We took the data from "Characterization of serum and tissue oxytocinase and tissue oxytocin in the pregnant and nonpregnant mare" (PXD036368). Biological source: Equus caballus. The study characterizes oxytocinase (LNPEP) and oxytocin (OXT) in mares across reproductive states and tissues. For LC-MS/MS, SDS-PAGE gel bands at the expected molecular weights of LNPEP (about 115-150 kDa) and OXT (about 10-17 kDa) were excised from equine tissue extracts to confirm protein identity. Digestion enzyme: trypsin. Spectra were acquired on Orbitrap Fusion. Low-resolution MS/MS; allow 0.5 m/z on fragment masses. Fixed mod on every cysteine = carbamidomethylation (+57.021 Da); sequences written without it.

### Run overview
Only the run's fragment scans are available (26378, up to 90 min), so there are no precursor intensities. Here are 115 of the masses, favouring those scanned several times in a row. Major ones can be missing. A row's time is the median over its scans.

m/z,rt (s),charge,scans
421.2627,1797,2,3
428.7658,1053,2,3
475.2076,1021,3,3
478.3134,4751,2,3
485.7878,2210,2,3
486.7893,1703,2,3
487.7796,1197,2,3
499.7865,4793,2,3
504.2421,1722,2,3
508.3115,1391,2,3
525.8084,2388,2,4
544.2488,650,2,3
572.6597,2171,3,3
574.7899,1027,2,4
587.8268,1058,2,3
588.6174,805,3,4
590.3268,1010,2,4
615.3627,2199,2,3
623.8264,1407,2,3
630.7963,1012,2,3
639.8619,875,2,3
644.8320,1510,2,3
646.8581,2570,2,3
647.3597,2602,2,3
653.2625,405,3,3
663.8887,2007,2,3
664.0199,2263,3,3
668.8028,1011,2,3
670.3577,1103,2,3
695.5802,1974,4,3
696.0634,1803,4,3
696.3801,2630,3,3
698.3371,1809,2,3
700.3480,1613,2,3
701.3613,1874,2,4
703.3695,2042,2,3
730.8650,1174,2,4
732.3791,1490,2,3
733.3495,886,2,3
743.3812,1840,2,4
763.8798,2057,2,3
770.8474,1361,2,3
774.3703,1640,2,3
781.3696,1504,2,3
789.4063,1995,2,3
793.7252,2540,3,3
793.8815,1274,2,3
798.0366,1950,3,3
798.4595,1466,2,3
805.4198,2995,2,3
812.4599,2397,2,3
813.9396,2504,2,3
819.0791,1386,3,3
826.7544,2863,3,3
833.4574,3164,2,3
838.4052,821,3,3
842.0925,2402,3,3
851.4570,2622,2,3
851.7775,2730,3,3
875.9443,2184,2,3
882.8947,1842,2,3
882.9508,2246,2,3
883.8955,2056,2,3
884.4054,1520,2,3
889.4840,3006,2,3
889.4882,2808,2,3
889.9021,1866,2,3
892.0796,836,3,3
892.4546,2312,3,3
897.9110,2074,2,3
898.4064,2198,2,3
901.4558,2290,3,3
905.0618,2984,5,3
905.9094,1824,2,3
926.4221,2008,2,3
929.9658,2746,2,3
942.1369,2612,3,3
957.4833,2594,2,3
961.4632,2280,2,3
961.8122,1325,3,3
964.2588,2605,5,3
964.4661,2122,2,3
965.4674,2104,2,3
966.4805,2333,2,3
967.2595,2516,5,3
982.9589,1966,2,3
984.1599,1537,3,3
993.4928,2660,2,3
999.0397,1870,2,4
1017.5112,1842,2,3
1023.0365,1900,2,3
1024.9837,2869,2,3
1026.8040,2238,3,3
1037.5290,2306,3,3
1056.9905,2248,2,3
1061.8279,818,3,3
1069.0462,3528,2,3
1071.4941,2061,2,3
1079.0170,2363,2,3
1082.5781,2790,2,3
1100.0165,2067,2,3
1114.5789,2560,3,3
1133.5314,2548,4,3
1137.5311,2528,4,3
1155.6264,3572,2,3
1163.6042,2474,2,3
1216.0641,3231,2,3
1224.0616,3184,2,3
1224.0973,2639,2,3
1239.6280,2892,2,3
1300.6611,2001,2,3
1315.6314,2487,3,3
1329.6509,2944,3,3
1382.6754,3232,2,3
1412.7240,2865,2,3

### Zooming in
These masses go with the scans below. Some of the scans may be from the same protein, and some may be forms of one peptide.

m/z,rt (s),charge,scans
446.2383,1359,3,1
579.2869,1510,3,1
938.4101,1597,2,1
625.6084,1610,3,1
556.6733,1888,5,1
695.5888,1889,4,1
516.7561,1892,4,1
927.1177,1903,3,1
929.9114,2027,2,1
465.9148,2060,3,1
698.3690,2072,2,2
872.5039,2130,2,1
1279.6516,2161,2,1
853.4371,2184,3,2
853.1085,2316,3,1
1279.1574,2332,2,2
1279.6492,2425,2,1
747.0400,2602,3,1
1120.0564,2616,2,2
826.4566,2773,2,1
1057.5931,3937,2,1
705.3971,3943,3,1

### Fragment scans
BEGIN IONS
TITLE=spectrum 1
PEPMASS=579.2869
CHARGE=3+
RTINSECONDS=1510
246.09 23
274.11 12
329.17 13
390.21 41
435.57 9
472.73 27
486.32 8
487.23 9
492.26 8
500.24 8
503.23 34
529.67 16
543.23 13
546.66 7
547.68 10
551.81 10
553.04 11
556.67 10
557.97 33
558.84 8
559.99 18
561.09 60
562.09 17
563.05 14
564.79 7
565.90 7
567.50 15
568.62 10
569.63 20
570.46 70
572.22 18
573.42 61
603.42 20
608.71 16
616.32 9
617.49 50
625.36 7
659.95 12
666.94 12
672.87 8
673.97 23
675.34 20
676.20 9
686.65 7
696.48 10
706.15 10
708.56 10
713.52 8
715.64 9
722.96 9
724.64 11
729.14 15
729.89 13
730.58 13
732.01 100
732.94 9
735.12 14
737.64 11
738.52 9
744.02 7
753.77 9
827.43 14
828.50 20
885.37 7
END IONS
Marked peaks: {"246.09": "a2", "274.11": "b2", "390.21": "y4", "486.32": "y5-NH3", "487.23": "b8++", "503.23": "y5", "561.09": "b9++", "573.42": "p-H2O+++", "616.32": "y6", "617.49": "b10++", "673.97": "b11++", "675.34": "y12++", "724.64": "b12++", "732.01": "y13++", "744.02": "b13-H2O++"}
Peptide call: CILERGEDM(ox)LITGGR
Confidence: confident

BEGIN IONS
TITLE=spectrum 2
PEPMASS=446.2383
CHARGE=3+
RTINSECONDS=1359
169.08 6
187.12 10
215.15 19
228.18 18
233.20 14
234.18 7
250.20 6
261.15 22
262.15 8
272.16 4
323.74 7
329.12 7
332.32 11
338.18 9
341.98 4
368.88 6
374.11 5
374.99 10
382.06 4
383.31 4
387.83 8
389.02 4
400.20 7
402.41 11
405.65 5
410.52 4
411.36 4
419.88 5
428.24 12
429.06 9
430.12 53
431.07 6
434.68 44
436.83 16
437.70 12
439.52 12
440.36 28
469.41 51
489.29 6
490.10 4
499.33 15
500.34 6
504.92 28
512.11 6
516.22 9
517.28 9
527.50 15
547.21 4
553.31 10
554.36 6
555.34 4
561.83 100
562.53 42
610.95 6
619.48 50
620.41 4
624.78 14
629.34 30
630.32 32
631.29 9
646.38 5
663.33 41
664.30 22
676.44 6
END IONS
Marked peaks: {"187.12": "a2", "215.15": "b2", "323.74": "y5++", "329.12": "b3", "387.83": "y6++", "400.20": "b4", "402.41": "y3", "419.88": "b7++", "440.36": "p-H2O+++", "469.41": "y7++", "499.33": "y4", "500.34": "y4 M+1", "504.92": "y8++", "561.83": "y9++", "619.48": "y10++", "646.38": "y5"}
Peptide call: VDNAYKFPNLR
Confidence: confident

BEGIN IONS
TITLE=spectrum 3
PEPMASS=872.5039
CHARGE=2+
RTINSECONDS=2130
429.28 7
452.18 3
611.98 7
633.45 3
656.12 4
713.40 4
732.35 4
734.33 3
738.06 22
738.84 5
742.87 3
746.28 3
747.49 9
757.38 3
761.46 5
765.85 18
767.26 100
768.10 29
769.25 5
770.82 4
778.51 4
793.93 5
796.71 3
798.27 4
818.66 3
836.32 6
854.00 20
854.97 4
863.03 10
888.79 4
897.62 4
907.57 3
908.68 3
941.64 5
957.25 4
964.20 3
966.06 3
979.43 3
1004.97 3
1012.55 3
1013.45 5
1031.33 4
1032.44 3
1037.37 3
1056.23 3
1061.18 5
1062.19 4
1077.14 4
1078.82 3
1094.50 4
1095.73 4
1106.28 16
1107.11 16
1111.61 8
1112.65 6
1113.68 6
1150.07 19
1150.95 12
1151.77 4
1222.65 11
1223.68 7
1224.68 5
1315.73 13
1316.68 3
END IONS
Marked peaks: {"429.28": "y4", "633.45": "b5", "732.35": "b6", "941.64": "y9", "1012.55": "y10", "1111.61": "y11", "1112.65": "y11 M+1", "1315.73": "b12", "1316.68": "b12 M+1"}
Peptide call: YIQDIVAATLKVPANK
Confidence: fairly confident

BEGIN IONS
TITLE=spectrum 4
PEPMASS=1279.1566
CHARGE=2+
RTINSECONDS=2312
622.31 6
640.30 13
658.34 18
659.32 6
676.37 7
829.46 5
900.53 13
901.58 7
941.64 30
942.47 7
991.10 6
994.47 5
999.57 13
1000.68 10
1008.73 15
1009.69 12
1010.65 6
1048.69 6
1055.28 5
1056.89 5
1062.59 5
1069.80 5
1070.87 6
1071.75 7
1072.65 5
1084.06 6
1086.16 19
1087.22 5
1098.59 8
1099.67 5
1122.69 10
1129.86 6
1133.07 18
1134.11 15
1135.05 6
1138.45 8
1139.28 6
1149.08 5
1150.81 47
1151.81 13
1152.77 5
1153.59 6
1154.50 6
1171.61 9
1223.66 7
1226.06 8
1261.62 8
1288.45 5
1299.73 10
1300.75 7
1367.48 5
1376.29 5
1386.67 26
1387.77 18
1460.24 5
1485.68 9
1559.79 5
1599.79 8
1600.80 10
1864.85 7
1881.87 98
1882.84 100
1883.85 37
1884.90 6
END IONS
Marked peaks: {"658.34": "b7-H2O", "659.32": "b7-H2O M+1", "676.37": "b7", "829.46": "y8", "900.53": "y9", "901.58": "y9 M+1", "941.64": "y20++", "991.10": "y21++", "999.57": "y10", "1055.28": "b11-NH3", "1098.59": "y11", "1099.67": "y11 M+1", "1153.59": "b12-H2O", "1171.61": "b12", "1299.73": "y14", "1300.75": "y14 M+1", "1386.67": "y15", "1387.77": "y15 M+1", "1485.68": "y16", "1599.79": "y17", "1600.80": "y17 M+1", "1864.85": "y20-NH3", "1881.87": "y20", "1882.84": "y20 M+1"}
Peptide call: GTSTETVPNANVSGGSVVADLNGLAVK
Confidence: fairly confident

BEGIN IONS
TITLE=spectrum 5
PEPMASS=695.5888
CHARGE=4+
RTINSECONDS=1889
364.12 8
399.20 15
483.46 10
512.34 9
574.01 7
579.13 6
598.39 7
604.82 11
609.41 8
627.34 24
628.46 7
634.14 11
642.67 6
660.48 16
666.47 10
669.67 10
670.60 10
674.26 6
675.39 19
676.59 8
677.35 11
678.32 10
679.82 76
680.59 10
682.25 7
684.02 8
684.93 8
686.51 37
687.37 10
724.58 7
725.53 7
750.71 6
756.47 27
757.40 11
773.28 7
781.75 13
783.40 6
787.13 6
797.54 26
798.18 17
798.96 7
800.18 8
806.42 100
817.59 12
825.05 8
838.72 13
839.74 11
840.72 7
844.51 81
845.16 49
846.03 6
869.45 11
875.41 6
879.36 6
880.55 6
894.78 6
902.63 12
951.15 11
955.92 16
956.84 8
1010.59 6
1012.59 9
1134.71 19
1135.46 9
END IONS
Marked peaks: {"364.12": "b3", "399.20": "y3", "483.46": "y12+++", "512.34": "y4", "574.01": "b10++", "609.41": "b11++ or y5-H2O", "627.34": "y5", "628.46": "y5 M+1", "660.48": "y11++", "724.58": "y12++", "756.47": "y6", "757.40": "y6 M+1", "781.75": "y13++", "806.42": "y21+++", "817.59": "y14++", "844.51": "y22+++", "869.45": "y7", "879.36": "b7", "902.63": "y16++", "951.15": "y17++", "955.92": "b17++", "1010.59": "y9-NH3", "1012.59": "b18++", "1134.71": "b20++"}
Peptide call: TM(ox)DPVRYPGLADKYESALEDLHSR
Confidence: confident

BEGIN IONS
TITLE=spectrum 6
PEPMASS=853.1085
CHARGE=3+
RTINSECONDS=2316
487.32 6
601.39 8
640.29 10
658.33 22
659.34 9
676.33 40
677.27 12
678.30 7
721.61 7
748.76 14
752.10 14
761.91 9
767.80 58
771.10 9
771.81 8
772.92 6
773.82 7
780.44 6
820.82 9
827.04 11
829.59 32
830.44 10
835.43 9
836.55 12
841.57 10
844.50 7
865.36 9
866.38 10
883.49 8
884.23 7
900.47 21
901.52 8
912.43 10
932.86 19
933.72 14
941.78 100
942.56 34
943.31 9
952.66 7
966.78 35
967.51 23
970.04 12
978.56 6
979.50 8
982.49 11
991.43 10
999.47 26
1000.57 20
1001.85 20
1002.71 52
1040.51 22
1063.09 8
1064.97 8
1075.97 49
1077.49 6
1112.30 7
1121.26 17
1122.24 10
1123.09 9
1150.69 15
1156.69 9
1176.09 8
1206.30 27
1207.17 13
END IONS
The same neutral mass as scan 4, at another charge and at about the same time. The peaks in common include that scan's b7, y9, y10, y20++ and y21++.
Marked peaks: {"487.32": "y5", "601.39": "y6", "658.33": "b14++ or b7-H2O", "676.33": "b7", "677.27": "b7 M+1", "771.10": "b17-H2O++", "829.59": "y8 or b18++", "883.49": "y9-NH3", "900.47": "y9", "901.52": "y9 M+1", "941.78": "y20++", "991.43": "y21++", "999.47": "y10", "1000.57": "y10 M+1", "1121.26": "b24++", "1156.69": "y24++ or b25++", "1206.30": "b26++"}
Peptide call: GTSTETVPNANVSGGSVVADLNGLAVK
Confidence: fairly confident

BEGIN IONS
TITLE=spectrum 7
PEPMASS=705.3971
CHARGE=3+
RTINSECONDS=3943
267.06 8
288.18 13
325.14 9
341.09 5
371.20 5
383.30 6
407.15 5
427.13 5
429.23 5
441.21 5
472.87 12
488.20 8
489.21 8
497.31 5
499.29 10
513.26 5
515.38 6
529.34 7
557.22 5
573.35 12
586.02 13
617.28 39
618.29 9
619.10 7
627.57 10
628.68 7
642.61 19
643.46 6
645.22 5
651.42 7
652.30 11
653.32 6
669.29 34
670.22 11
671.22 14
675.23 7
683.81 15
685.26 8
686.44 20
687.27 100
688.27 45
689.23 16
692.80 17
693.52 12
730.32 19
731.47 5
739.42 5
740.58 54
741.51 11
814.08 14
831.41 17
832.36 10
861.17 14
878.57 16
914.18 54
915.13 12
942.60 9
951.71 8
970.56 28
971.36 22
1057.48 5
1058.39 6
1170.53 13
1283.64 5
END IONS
Marked peaks: {"288.18": "y2", "341.09": "y3-H2O", "472.87": "y8++", "488.20": "y4", "586.02": "b10++", "617.28": "y5", "618.29": "y5 M+1", "627.57": "y11++", "642.61": "b11++", "692.80": "b12++", "730.32": "y6", "731.47": "y6 M+1", "739.42": "y13-H2O++", "740.58": "b13-H2O++", "814.08": "b14++", "831.41": "y7", "832.36": "y7 M+1", "878.57": "b15++", "914.18": "b16++", "942.60": "y16-H2O++", "951.71": "y16++", "970.56": "b17++", "1170.53": "b10", "1283.64": "b11"}
Peptide call: IVYQDLEPVILTIEEAIR
Confidence: confident

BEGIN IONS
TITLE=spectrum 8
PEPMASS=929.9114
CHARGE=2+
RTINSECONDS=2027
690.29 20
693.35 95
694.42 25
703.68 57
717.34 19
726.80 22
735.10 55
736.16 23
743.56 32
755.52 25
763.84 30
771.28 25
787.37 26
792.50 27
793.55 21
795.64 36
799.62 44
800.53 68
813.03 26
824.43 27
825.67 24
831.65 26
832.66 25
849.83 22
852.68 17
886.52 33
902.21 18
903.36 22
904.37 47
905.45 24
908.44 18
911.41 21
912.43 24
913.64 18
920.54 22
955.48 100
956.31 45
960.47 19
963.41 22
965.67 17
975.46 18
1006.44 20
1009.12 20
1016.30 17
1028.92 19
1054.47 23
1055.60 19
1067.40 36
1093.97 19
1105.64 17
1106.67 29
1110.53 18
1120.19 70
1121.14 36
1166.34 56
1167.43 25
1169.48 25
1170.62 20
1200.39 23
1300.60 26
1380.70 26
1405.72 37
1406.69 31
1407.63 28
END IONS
Marked peaks: {"690.29": "b6", "693.35": "y6", "694.42": "y6 M+1", "792.50": "y7", "904.37": "b8", "905.45": "b8 M+1", "955.48": "y8", "956.31": "y8 M+1", "1054.47": "y9", "1055.60": "y9 M+1", "1067.40": "b9", "1166.34": "b10", "1167.43": "b10 M+1", "1169.48": "y10", "1170.62": "y10 M+1", "1300.60": "y11"}
Peptide call: GEDQEMDVYVSSQFPK
Confidence: fairly confident

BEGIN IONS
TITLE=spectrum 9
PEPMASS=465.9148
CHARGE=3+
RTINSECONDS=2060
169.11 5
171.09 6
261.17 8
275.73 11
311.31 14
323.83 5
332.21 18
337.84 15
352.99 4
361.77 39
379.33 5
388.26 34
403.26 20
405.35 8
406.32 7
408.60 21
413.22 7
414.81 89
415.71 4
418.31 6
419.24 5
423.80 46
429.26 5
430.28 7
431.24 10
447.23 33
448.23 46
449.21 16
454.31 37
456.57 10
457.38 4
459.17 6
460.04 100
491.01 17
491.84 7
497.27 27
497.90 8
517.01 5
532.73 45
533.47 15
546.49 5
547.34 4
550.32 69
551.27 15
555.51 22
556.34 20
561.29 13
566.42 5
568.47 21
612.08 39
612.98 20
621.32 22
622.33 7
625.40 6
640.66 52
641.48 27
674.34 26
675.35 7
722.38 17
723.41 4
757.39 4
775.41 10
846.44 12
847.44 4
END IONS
Marked peaks: {"261.17": "y2", "275.73": "y5++", "311.31": "y6++", "332.21": "y3", "337.84": "b7++", "361.77": "y7++", "388.26": "b8++", "403.26": "y4", "414.81": "b9-H2O++", "418.31": "y8++", "423.80": "b9++", "460.04": "p-H2O+++", "497.27": "b10++", "532.73": "b11++", "550.32": "y5", "551.27": "y5 M+1", "561.29": "b6", "568.47": "b12++", "621.32": "y6", "622.33": "y6 M+1", "625.40": "b13++", "674.34": "b7", "675.35": "b7 M+1", "722.38": "y7", "723.41": "y7 M+1", "757.39": "b8-H2O", "775.41": "b8", "846.44": "b9", "847.44": "b9 M+1"}
Peptide call: TGIM(ox)AAITAFAANK
Confidence: confident

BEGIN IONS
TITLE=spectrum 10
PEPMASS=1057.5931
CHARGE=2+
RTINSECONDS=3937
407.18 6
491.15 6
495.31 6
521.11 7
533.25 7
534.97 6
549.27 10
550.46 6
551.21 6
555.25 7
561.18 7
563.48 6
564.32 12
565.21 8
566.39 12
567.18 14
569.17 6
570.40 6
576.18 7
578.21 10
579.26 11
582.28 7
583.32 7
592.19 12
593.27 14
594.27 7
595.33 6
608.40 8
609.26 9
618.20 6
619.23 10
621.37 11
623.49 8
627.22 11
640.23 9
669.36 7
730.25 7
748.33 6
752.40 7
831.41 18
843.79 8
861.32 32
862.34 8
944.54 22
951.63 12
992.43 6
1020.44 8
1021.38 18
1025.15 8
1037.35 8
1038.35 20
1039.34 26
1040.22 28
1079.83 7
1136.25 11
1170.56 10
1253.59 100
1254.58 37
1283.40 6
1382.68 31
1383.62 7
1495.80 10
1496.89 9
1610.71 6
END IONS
Same neutral mass as scan 7, in a different charge state and at about the same time. Recurring here: scan 7's b10, y6, y7, y11++ and y16++.
Marked peaks: {"579.26": "y10++", "619.23": "b5", "627.22": "y11++", "730.25": "y6", "748.33": "y13++", "831.41": "y7", "861.32": "b7", "862.34": "b7 M+1", "944.54": "y8", "951.63": "y16++", "1170.56": "b10", "1253.59": "y11", "1254.58": "y11 M+1", "1382.68": "y12", "1383.62": "y12 M+1", "1495.80": "y13", "1496.89": "y13 M+1", "1610.71": "y14"}
Peptide call: IVYQDLEPVILTIEEAIR
Confidence: confident

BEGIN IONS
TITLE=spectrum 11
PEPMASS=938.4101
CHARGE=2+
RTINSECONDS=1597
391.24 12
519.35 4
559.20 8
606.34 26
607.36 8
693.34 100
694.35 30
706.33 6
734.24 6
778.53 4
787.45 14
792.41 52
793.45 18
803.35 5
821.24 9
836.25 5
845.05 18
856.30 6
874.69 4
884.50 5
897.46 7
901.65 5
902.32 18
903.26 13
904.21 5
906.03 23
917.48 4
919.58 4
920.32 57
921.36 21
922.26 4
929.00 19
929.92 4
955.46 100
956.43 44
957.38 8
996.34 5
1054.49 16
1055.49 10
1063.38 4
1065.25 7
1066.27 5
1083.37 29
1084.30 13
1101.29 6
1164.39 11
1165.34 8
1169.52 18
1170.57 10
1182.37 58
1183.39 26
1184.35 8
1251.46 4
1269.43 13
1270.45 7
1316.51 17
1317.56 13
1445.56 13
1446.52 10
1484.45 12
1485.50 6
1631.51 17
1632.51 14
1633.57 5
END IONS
Marked peaks: {"391.24": "y3", "519.35": "y4", "559.20": "b5", "606.34": "y5", "607.36": "y5 M+1", "693.34": "y6", "694.35": "y6 M+1", "706.33": "b6", "787.45": "y13++", "792.41": "y7", "793.45": "y7 M+1", "803.35": "b7-H2O", "821.24": "b7", "845.05": "y14++", "902.32": "b8-H2O", "920.32": "b8", "921.36": "b8 M+1", "929.00": "p-H2O++", "955.46": "y8", "956.43": "y8 M+1", "1054.49": "y9", "1055.49": "y9 M+1", "1065.25": "b9-H2O", "1083.37": "b9", "1084.30": "b9 M+1", "1164.39": "b10-H2O", "1165.34": "b10-H2O M+1", "1169.52": "y10", "1170.57": "y10 M+1", "1182.37": "b10", "1183.39": "b10 M+1", "1251.46": "b11-H2O", "1269.43": "b11", "1270.45": "b11 M+1", "1316.51": "y11", "1317.56": "y11 M+1", "1445.56": "y12", "1446.52": "y12 M+1", "1484.45": "b13", "1485.50": "b13 M+1", "1631.51": "b14", "1632.51": "b14 M+1"}
Peptide call: GEDQEM(ox)DVYVSSQFPK isolated at M+1
Confidence: confident

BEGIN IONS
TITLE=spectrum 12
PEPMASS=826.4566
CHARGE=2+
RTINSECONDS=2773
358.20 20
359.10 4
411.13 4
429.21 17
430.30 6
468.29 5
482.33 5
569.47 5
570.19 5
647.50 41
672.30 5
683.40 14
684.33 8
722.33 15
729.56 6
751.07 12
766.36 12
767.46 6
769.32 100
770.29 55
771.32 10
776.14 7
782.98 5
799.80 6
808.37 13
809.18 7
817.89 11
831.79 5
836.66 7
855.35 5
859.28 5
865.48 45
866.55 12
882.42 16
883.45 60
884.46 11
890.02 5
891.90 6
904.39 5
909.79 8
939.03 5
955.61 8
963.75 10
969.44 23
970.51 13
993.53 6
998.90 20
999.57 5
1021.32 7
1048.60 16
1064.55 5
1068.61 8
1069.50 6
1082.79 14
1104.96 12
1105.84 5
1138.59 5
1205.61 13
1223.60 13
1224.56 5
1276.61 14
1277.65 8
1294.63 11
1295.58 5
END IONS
Marked peaks: {"358.20": "y4", "359.10": "y4 M+1", "411.13": "y5-H2O", "429.21": "y5", "430.30": "y5 M+1", "672.30": "y7", "683.40": "b6", "684.33": "b6 M+1", "769.32": "y8", "865.48": "b8-H2O", "866.55": "b8-H2O M+1", "882.42": "y9", "883.45": "b8", "884.46": "b8 M+1", "969.44": "y10", "970.51": "y10 M+1", "1068.61": "y11", "1069.50": "y11 M+1", "1205.61": "b11-H2O", "1223.60": "b11", "1224.56": "b11 M+1", "1276.61": "b12-H2O", "1277.65": "b12-H2O M+1", "1294.63": "b12"}
Peptide call: LILDEVSLPGWAPGGK
Confidence: fairly confident

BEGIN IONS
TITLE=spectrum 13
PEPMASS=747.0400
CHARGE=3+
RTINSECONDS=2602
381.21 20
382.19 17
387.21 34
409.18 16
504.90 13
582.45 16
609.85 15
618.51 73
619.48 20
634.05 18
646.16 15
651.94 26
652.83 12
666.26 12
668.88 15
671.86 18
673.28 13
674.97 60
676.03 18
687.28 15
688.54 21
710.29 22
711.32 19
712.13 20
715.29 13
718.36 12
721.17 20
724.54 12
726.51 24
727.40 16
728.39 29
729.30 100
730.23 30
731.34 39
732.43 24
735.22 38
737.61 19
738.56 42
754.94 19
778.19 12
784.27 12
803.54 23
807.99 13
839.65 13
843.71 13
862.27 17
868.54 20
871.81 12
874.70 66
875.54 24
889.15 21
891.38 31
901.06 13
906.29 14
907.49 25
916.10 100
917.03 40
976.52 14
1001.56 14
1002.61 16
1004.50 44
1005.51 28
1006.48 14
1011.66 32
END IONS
Marked peaks: {"409.18": "b4", "618.51": "y11++", "674.97": "y12++ or b13++", "731.34": "y7 or y13++", "754.94": "b14++", "803.54": "y15++", "891.38": "y8 or b9", "916.10": "y17++", "1004.50": "b10", "1005.51": "y9", "1006.48": "y9 M+1", "1011.66": "b19++"}
Peptide call: GFGFPQSGLITENCITEVAAK
Confidence: fairly confident

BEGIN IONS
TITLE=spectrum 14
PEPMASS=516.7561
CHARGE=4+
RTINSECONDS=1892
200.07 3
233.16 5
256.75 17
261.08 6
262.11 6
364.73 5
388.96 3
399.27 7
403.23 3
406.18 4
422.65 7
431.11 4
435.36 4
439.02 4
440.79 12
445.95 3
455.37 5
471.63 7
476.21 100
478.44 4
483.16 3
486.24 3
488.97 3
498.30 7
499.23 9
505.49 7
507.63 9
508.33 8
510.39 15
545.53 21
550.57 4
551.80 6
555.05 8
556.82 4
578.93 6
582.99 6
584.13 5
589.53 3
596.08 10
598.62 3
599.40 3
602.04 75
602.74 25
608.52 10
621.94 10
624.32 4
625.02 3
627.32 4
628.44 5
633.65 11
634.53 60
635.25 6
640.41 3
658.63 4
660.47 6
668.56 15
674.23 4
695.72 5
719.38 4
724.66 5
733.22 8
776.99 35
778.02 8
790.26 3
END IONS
Relative to scan 5, the neutral mass is about 715.33 Da lighter. Shared peaks include that scan's y3 and y5. Moved by the same mass, divided by the ion's charge: scan 5's b20++ to 776.99 (b14++ here).
Marked peaks: {"233.16": "a2", "256.75": "y4++", "261.08": "b2", "262.11": "y2", "399.27": "y3", "440.79": "y11+++", "510.39": "b9-H2O++", "545.53": "y14+++", "602.04": "y16+++ or b16+++", "627.32": "y5", "634.53": "y17+++", "776.99": "b14++"}
Peptide call: YPGLADKYESALEDLHSR
Confidence: confident

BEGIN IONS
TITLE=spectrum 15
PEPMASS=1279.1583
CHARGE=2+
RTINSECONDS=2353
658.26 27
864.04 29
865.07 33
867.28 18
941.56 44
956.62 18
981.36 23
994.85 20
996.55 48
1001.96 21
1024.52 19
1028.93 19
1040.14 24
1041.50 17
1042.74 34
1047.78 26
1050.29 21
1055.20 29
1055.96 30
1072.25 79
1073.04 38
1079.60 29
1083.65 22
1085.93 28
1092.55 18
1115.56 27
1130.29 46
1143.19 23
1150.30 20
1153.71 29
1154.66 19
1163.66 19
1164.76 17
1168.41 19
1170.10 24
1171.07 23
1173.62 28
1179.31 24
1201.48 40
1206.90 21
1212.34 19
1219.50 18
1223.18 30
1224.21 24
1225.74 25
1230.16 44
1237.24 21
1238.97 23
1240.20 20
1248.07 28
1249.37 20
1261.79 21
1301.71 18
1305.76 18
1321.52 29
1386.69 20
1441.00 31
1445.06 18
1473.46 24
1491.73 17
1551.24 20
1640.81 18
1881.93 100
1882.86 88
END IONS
Marked peaks: {"658.26": "b7-H2O", "941.56": "y20++ or b10-NH3", "1041.50": "y22++", "1072.25": "b11", "1153.71": "b12-H2O", "1225.74": "y13-NH3", "1386.69": "y15", "1640.81": "b18-NH3", "1881.93": "y20", "1882.86": "y20 M+1"}
Peptide call: GTSTETVPNANVSGGSVVADLNGLAVK
Confidence: tentative

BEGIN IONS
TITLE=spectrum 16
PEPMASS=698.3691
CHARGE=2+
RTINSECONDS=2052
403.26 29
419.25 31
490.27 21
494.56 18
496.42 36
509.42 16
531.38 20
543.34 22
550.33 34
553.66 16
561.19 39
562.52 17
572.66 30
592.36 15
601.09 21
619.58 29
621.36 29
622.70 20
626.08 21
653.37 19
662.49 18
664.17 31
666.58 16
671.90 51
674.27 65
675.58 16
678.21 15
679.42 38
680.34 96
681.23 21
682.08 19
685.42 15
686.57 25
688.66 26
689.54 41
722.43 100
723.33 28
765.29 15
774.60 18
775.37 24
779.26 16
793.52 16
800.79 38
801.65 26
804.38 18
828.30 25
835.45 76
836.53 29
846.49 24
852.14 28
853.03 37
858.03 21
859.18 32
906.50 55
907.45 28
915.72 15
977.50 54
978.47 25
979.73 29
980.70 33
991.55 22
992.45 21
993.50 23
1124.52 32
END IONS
Same neutral mass as scan 9, at another charge and at about the same time. Recurring here: that scan's b6, b7, b8, b9, y4, y5, y6 and y7.
Marked peaks: {"403.26": "y4", "419.25": "b4", "490.27": "b5", "543.34": "b6-H2O", "550.33": "y5", "561.19": "b6", "619.58": "y12++", "621.36": "y6", "674.27": "b7", "689.54": "p-H2O++", "722.43": "y7", "723.33": "y7 M+1", "775.37": "b8", "835.45": "y8", "836.53": "y8 M+1", "846.49": "b9", "906.50": "y9", "907.45": "y9 M+1", "977.50": "y10", "978.47": "y10 M+1", "993.50": "b10", "1124.52": "y11"}
Peptide call: TGIM(ox)AAITAFAANK
Confidence: confident

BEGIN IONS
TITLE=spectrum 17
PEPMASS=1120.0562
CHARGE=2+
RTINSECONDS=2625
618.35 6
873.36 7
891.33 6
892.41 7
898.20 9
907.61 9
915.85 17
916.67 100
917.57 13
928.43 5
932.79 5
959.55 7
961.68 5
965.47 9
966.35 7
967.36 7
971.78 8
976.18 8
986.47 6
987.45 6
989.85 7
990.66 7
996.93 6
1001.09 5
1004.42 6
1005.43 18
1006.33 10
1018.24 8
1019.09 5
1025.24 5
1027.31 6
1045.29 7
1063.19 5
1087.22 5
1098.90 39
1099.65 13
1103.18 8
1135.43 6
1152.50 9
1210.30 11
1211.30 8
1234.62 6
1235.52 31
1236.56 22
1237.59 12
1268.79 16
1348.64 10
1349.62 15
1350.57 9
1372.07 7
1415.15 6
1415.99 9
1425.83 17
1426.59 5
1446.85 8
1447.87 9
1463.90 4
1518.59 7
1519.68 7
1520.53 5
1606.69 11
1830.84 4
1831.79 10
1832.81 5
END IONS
The same neutral mass as scan 13, at another charge and at about the same time. Recurring here: that scan's b10, y9 and y17++.
Marked peaks: {"618.35": "y6", "915.85": "y17++", "986.47": "b10-H2O", "1004.42": "b10", "1005.43": "y9", "1006.33": "y9 M+1", "1018.24": "y19++", "1234.62": "b12", "1235.52": "y11", "1236.56": "y11 M+1", "1348.64": "y12 or b13", "1518.59": "y14", "1519.68": "y14 M+1", "1830.84": "y17"}
Peptide call: GFGFPQSGLITENCITEVAAK
Confidence: fairly confident

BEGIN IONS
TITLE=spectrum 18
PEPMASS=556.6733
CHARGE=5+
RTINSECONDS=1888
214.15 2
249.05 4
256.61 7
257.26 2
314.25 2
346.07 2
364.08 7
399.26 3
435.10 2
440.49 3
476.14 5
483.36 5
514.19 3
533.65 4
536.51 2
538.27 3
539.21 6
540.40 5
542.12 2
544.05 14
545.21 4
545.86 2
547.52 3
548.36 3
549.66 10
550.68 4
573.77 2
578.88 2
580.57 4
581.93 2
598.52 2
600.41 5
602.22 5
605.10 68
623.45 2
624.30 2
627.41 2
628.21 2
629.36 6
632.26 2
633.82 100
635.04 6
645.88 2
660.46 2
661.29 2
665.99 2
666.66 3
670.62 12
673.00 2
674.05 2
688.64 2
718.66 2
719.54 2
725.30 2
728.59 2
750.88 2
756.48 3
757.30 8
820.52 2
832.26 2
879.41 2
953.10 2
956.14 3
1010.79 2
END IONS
The same neutral mass as scan 5, at another charge and at about the same time. Shared peaks include that scan's b3, b17++, y3, y5 and y6.
Marked peaks: {"249.05": "b2", "364.08": "b3", "399.26": "y3", "627.41": "y5", "756.48": "y6", "956.14": "b17++"}
Peptide call: TM(ox)DPVRYPGLADKYESALEDLHSR
Confidence: confident

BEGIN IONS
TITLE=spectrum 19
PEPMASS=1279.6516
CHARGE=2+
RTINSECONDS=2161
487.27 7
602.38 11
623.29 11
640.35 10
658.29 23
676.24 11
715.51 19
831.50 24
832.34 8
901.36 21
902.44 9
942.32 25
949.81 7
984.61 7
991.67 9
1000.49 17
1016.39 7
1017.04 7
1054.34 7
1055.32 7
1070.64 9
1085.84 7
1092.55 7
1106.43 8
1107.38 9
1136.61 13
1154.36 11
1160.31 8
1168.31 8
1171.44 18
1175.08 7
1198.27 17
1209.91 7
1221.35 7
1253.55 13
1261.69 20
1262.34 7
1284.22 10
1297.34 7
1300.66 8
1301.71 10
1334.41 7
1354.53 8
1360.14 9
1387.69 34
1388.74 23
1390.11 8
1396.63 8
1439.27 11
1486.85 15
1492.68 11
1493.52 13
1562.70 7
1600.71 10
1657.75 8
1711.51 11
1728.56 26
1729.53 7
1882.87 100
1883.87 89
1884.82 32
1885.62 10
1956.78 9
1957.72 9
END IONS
Against scan 6, this peptide measures about 0.98 Da heavier. The peaks in common include that scan's b7, y5 and y21++.
Marked peaks: {"487.27": "y5", "602.38": "y6", "658.29": "b7-H2O", "676.24": "b7", "715.51": "y7", "901.36": "y9", "902.44": "y9 M+1", "942.32": "y20++", "991.67": "y21++", "1000.49": "y10", "1054.34": "b11-H2O", "1055.32": "b11-NH3", "1106.43": "y23++", "1154.36": "b12-NH3", "1171.44": "b12", "1297.34": "b14-H2O", "1300.66": "y14", "1354.53": "b15-H2O", "1387.69": "y15", "1388.74": "y15 M+1", "1486.85": "y16", "1600.71": "y17", "1657.75": "b18", "1728.56": "b19", "1729.53": "b19 M+1", "1882.87": "y20", "1883.87": "y20 M+1", "1956.78": "b21", "1957.72": "b21 M+1"}
Peptide call: GTSTETVPNANVSGGSVVADLN(deam)GLAVK
Confidence: fairly confident

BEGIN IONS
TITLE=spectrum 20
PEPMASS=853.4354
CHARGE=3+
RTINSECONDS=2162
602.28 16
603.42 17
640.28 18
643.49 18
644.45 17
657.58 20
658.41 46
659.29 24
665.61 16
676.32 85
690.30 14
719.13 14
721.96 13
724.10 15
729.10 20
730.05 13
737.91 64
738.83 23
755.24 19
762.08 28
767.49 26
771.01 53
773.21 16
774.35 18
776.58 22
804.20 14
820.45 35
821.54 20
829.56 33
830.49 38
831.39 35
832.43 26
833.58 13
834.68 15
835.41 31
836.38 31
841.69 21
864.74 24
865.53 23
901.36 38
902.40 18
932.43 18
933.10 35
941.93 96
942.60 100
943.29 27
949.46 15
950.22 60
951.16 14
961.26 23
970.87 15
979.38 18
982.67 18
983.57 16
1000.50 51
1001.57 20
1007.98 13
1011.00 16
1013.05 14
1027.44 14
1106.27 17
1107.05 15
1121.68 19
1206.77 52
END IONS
Same neutral mass as scan 19, in a different charge state and at about the same time. Shared peaks include that scan's b7, y6, y9, y10 and y20++.
Marked peaks: {"602.28": "y6", "658.41": "b14++", "676.32": "b7", "771.01": "b17-H2O++", "773.21": "b8", "820.45": "b18-H2O++", "829.56": "b18++", "830.49": "y8", "836.38": "y18++", "901.36": "y9", "902.40": "y9 M+1", "941.93": "y20++", "1000.50": "y10", "1001.57": "y10 M+1", "1121.68": "b24++", "1206.77": "b26++"}
Peptide call: GTSTETVPNANVSGGSVVADLN(deam)GLAVK
Confidence: fairly confident

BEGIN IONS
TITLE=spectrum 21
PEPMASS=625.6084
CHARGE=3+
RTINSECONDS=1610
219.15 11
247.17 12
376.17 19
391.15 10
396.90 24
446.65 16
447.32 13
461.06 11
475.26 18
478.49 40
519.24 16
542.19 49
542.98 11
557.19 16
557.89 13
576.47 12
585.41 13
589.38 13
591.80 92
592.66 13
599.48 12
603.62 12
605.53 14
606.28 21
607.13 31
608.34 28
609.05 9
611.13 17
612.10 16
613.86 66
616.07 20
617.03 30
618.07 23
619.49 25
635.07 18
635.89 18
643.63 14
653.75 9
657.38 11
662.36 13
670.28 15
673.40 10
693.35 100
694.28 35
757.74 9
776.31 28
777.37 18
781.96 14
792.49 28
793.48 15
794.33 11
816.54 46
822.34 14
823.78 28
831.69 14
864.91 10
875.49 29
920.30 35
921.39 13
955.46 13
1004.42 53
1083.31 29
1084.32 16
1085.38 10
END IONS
Compared with scan 8, the neutral mass is about 16.00 Da heavier. Shared peaks include that scan's y6, y7 and y8. Shifted by that mass: that scan's b8 to 920.30, b9 to 1083.31.
Marked peaks: {"391.15": "y3", "396.90": "y7++", "478.49": "y8++", "519.24": "y4", "542.19": "b9++", "585.41": "y10++", "591.80": "b10++", "606.28": "y5", "693.35": "y6", "694.28": "y6 M+1", "792.49": "y7", "793.48": "y7 M+1", "816.54": "b14++", "864.91": "b15++", "920.30": "b8", "921.39": "b8 M+1", "955.46": "y8", "1083.31": "b9", "1084.32": "b9 M+1"}
Peptide call: GEDQEM(ox)DVYVSSQFPK
Confidence: fairly confident

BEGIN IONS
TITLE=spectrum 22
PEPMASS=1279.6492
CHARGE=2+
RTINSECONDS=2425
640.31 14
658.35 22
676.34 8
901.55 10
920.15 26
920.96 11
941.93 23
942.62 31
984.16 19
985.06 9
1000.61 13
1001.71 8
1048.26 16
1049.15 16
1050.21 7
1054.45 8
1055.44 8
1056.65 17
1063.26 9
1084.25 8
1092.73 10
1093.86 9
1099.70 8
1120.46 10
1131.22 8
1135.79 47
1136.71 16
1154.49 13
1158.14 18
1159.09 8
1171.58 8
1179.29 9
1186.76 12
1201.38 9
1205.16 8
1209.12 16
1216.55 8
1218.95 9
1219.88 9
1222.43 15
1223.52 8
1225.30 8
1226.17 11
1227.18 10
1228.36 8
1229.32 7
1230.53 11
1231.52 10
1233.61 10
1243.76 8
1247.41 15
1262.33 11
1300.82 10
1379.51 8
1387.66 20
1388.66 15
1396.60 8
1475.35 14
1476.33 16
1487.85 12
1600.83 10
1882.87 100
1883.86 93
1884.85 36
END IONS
The same neutral mass as scan 20, at another charge, but 4 min later. Shared peaks include scan 20's b7, y9, y10 and y20++.
Marked peaks: {"658.35": "b7-H2O", "676.34": "b7", "901.55": "y9", "941.93": "y20++", "1000.61": "y10", "1001.71": "y10 M+1", "1054.45": "b11-H2O", "1055.44": "b11-NH3", "1099.70": "y11", "1154.49": "b12-NH3", "1171.58": "b12", "1186.76": "y12", "1243.76": "y13", "1300.82": "y14", "1387.66": "y15", "1388.66": "y15 M+1", "1600.83": "y17", "1882.87": "y20", "1883.86": "y20 M+1"}
Peptide call: GTSTETVPNANVSGGSVVADLN(deam)GLAVK
Confidence: leaning

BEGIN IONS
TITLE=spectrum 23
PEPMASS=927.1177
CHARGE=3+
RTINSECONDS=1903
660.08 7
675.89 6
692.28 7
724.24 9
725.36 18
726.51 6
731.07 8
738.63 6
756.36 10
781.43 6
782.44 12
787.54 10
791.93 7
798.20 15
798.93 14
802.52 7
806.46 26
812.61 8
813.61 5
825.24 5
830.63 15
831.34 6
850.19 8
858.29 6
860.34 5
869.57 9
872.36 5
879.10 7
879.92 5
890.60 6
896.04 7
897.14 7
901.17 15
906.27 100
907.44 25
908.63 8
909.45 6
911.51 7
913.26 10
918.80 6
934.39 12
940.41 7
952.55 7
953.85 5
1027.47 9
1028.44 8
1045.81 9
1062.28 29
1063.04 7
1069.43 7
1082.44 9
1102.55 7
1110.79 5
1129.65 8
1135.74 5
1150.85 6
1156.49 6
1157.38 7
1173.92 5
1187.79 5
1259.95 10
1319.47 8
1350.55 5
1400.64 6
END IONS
Same neutral mass as scan 5, at another charge and at about the same time. The peaks in common include scan 5's y6, y7, y12++ and y21+++.
Marked peaks: {"724.24": "y12++", "731.07": "b13++", "756.36": "y6", "806.46": "y21+++", "812.61": "b14++", "869.57": "y7", "940.41": "y8", "1027.47": "y9", "1156.49": "y10", "1259.95": "b22++", "1319.47": "y11"}
Peptide call: TM(ox)DPVRYPGLADKYESALEDLHSR
Confidence: fairly confident

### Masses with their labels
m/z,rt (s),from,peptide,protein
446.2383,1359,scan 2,VDNAYKFPNLR,aldehyde oxidase (M1ZMP4)
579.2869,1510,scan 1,CILERGEDM(ox)LITGGR,aldehyde oxidase (M1ZMP4)
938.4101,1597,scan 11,GEDQEM(ox)DVYVSSQFPK isolated at M+1,aldehyde oxidase (M1ZMP4)
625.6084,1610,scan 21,GEDQEM(ox)DVYVSSQFPK,aldehyde oxidase (M1ZMP4)
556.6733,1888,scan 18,TM(ox)DPVRYPGLADKYESALEDLHSR,aldehyde oxidase (M1ZMP4)
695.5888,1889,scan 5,TM(ox)DPVRYPGLADKYESALEDLHSR,aldehyde oxidase (M1ZMP4)
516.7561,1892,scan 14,YPGLADKYESALEDLHSR,aldehyde oxidase (M1ZMP4)
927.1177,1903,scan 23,TM(ox)DPVRYPGLADKYESALEDLHSR,aldehyde oxidase (M1ZMP4)
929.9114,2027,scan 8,GEDQEMDVYVSSQFPK,aldehyde oxidase (M1ZMP4)
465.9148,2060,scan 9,TGIM(ox)AAITAFAANK,aldehyde oxidase (M1ZMP4)
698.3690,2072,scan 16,TGIM(ox)AAITAFAANK,aldehyde oxidase (M1ZMP4)
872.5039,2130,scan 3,YIQDIVAATLKVPANK,aldehyde oxidase (M1ZMP4)
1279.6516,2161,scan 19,GTSTETVPNANVSGGSVVADLN(deam)GLAVK,aldehyde oxidase (M1ZMP4)
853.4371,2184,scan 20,GTSTETVPNANVSGGSVVADLN(deam)GLAVK,aldehyde oxidase (M1ZMP4)
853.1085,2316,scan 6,GTSTETVPNANVSGGSVVADLNGLAVK,aldehyde oxidase (M1ZMP4)
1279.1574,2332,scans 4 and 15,GTSTETVPNANVSGGSVVADLNGLAVK,aldehyde oxidase (M1ZMP4)
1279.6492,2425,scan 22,GTSTETVPNANVSGGSVVADLN(deam)GLAVK (uncertain),"aldehyde oxidase (M1ZMP4), if the peptide is right"
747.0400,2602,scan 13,GFGFPQSGLITENCITEVAAK,aldehyde oxidase (M1ZMP4)
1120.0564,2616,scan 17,GFGFPQSGLITENCITEVAAK,aldehyde oxidase (M1ZMP4)
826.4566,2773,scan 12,LILDEVSLPGWAPGGK,aldehyde oxidase (M1ZMP4)
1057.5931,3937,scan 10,IVYQDLEPVILTIEEAIR,aldehyde oxidase (M1ZMP4)
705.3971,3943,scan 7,IVYQDLEPVILTIEEAIR,aldehyde oxidase (M1ZMP4)

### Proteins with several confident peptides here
- Scans 1, 2, 3, 4, 5, 6, 7, 8, 9, 10, 11, 12, 13, 14, 16, 17, 18, 19, 20, 21 and 23: 11 peptides of aldehyde oxidase (M1ZMP4). These scans cover residues 496-511, 536-559, 695-712, 764-795, 814-827, 834-848, 894-904, 922-942 and 1074-1100 of its 1338 residues. Scans 15 and 22 may belong here too.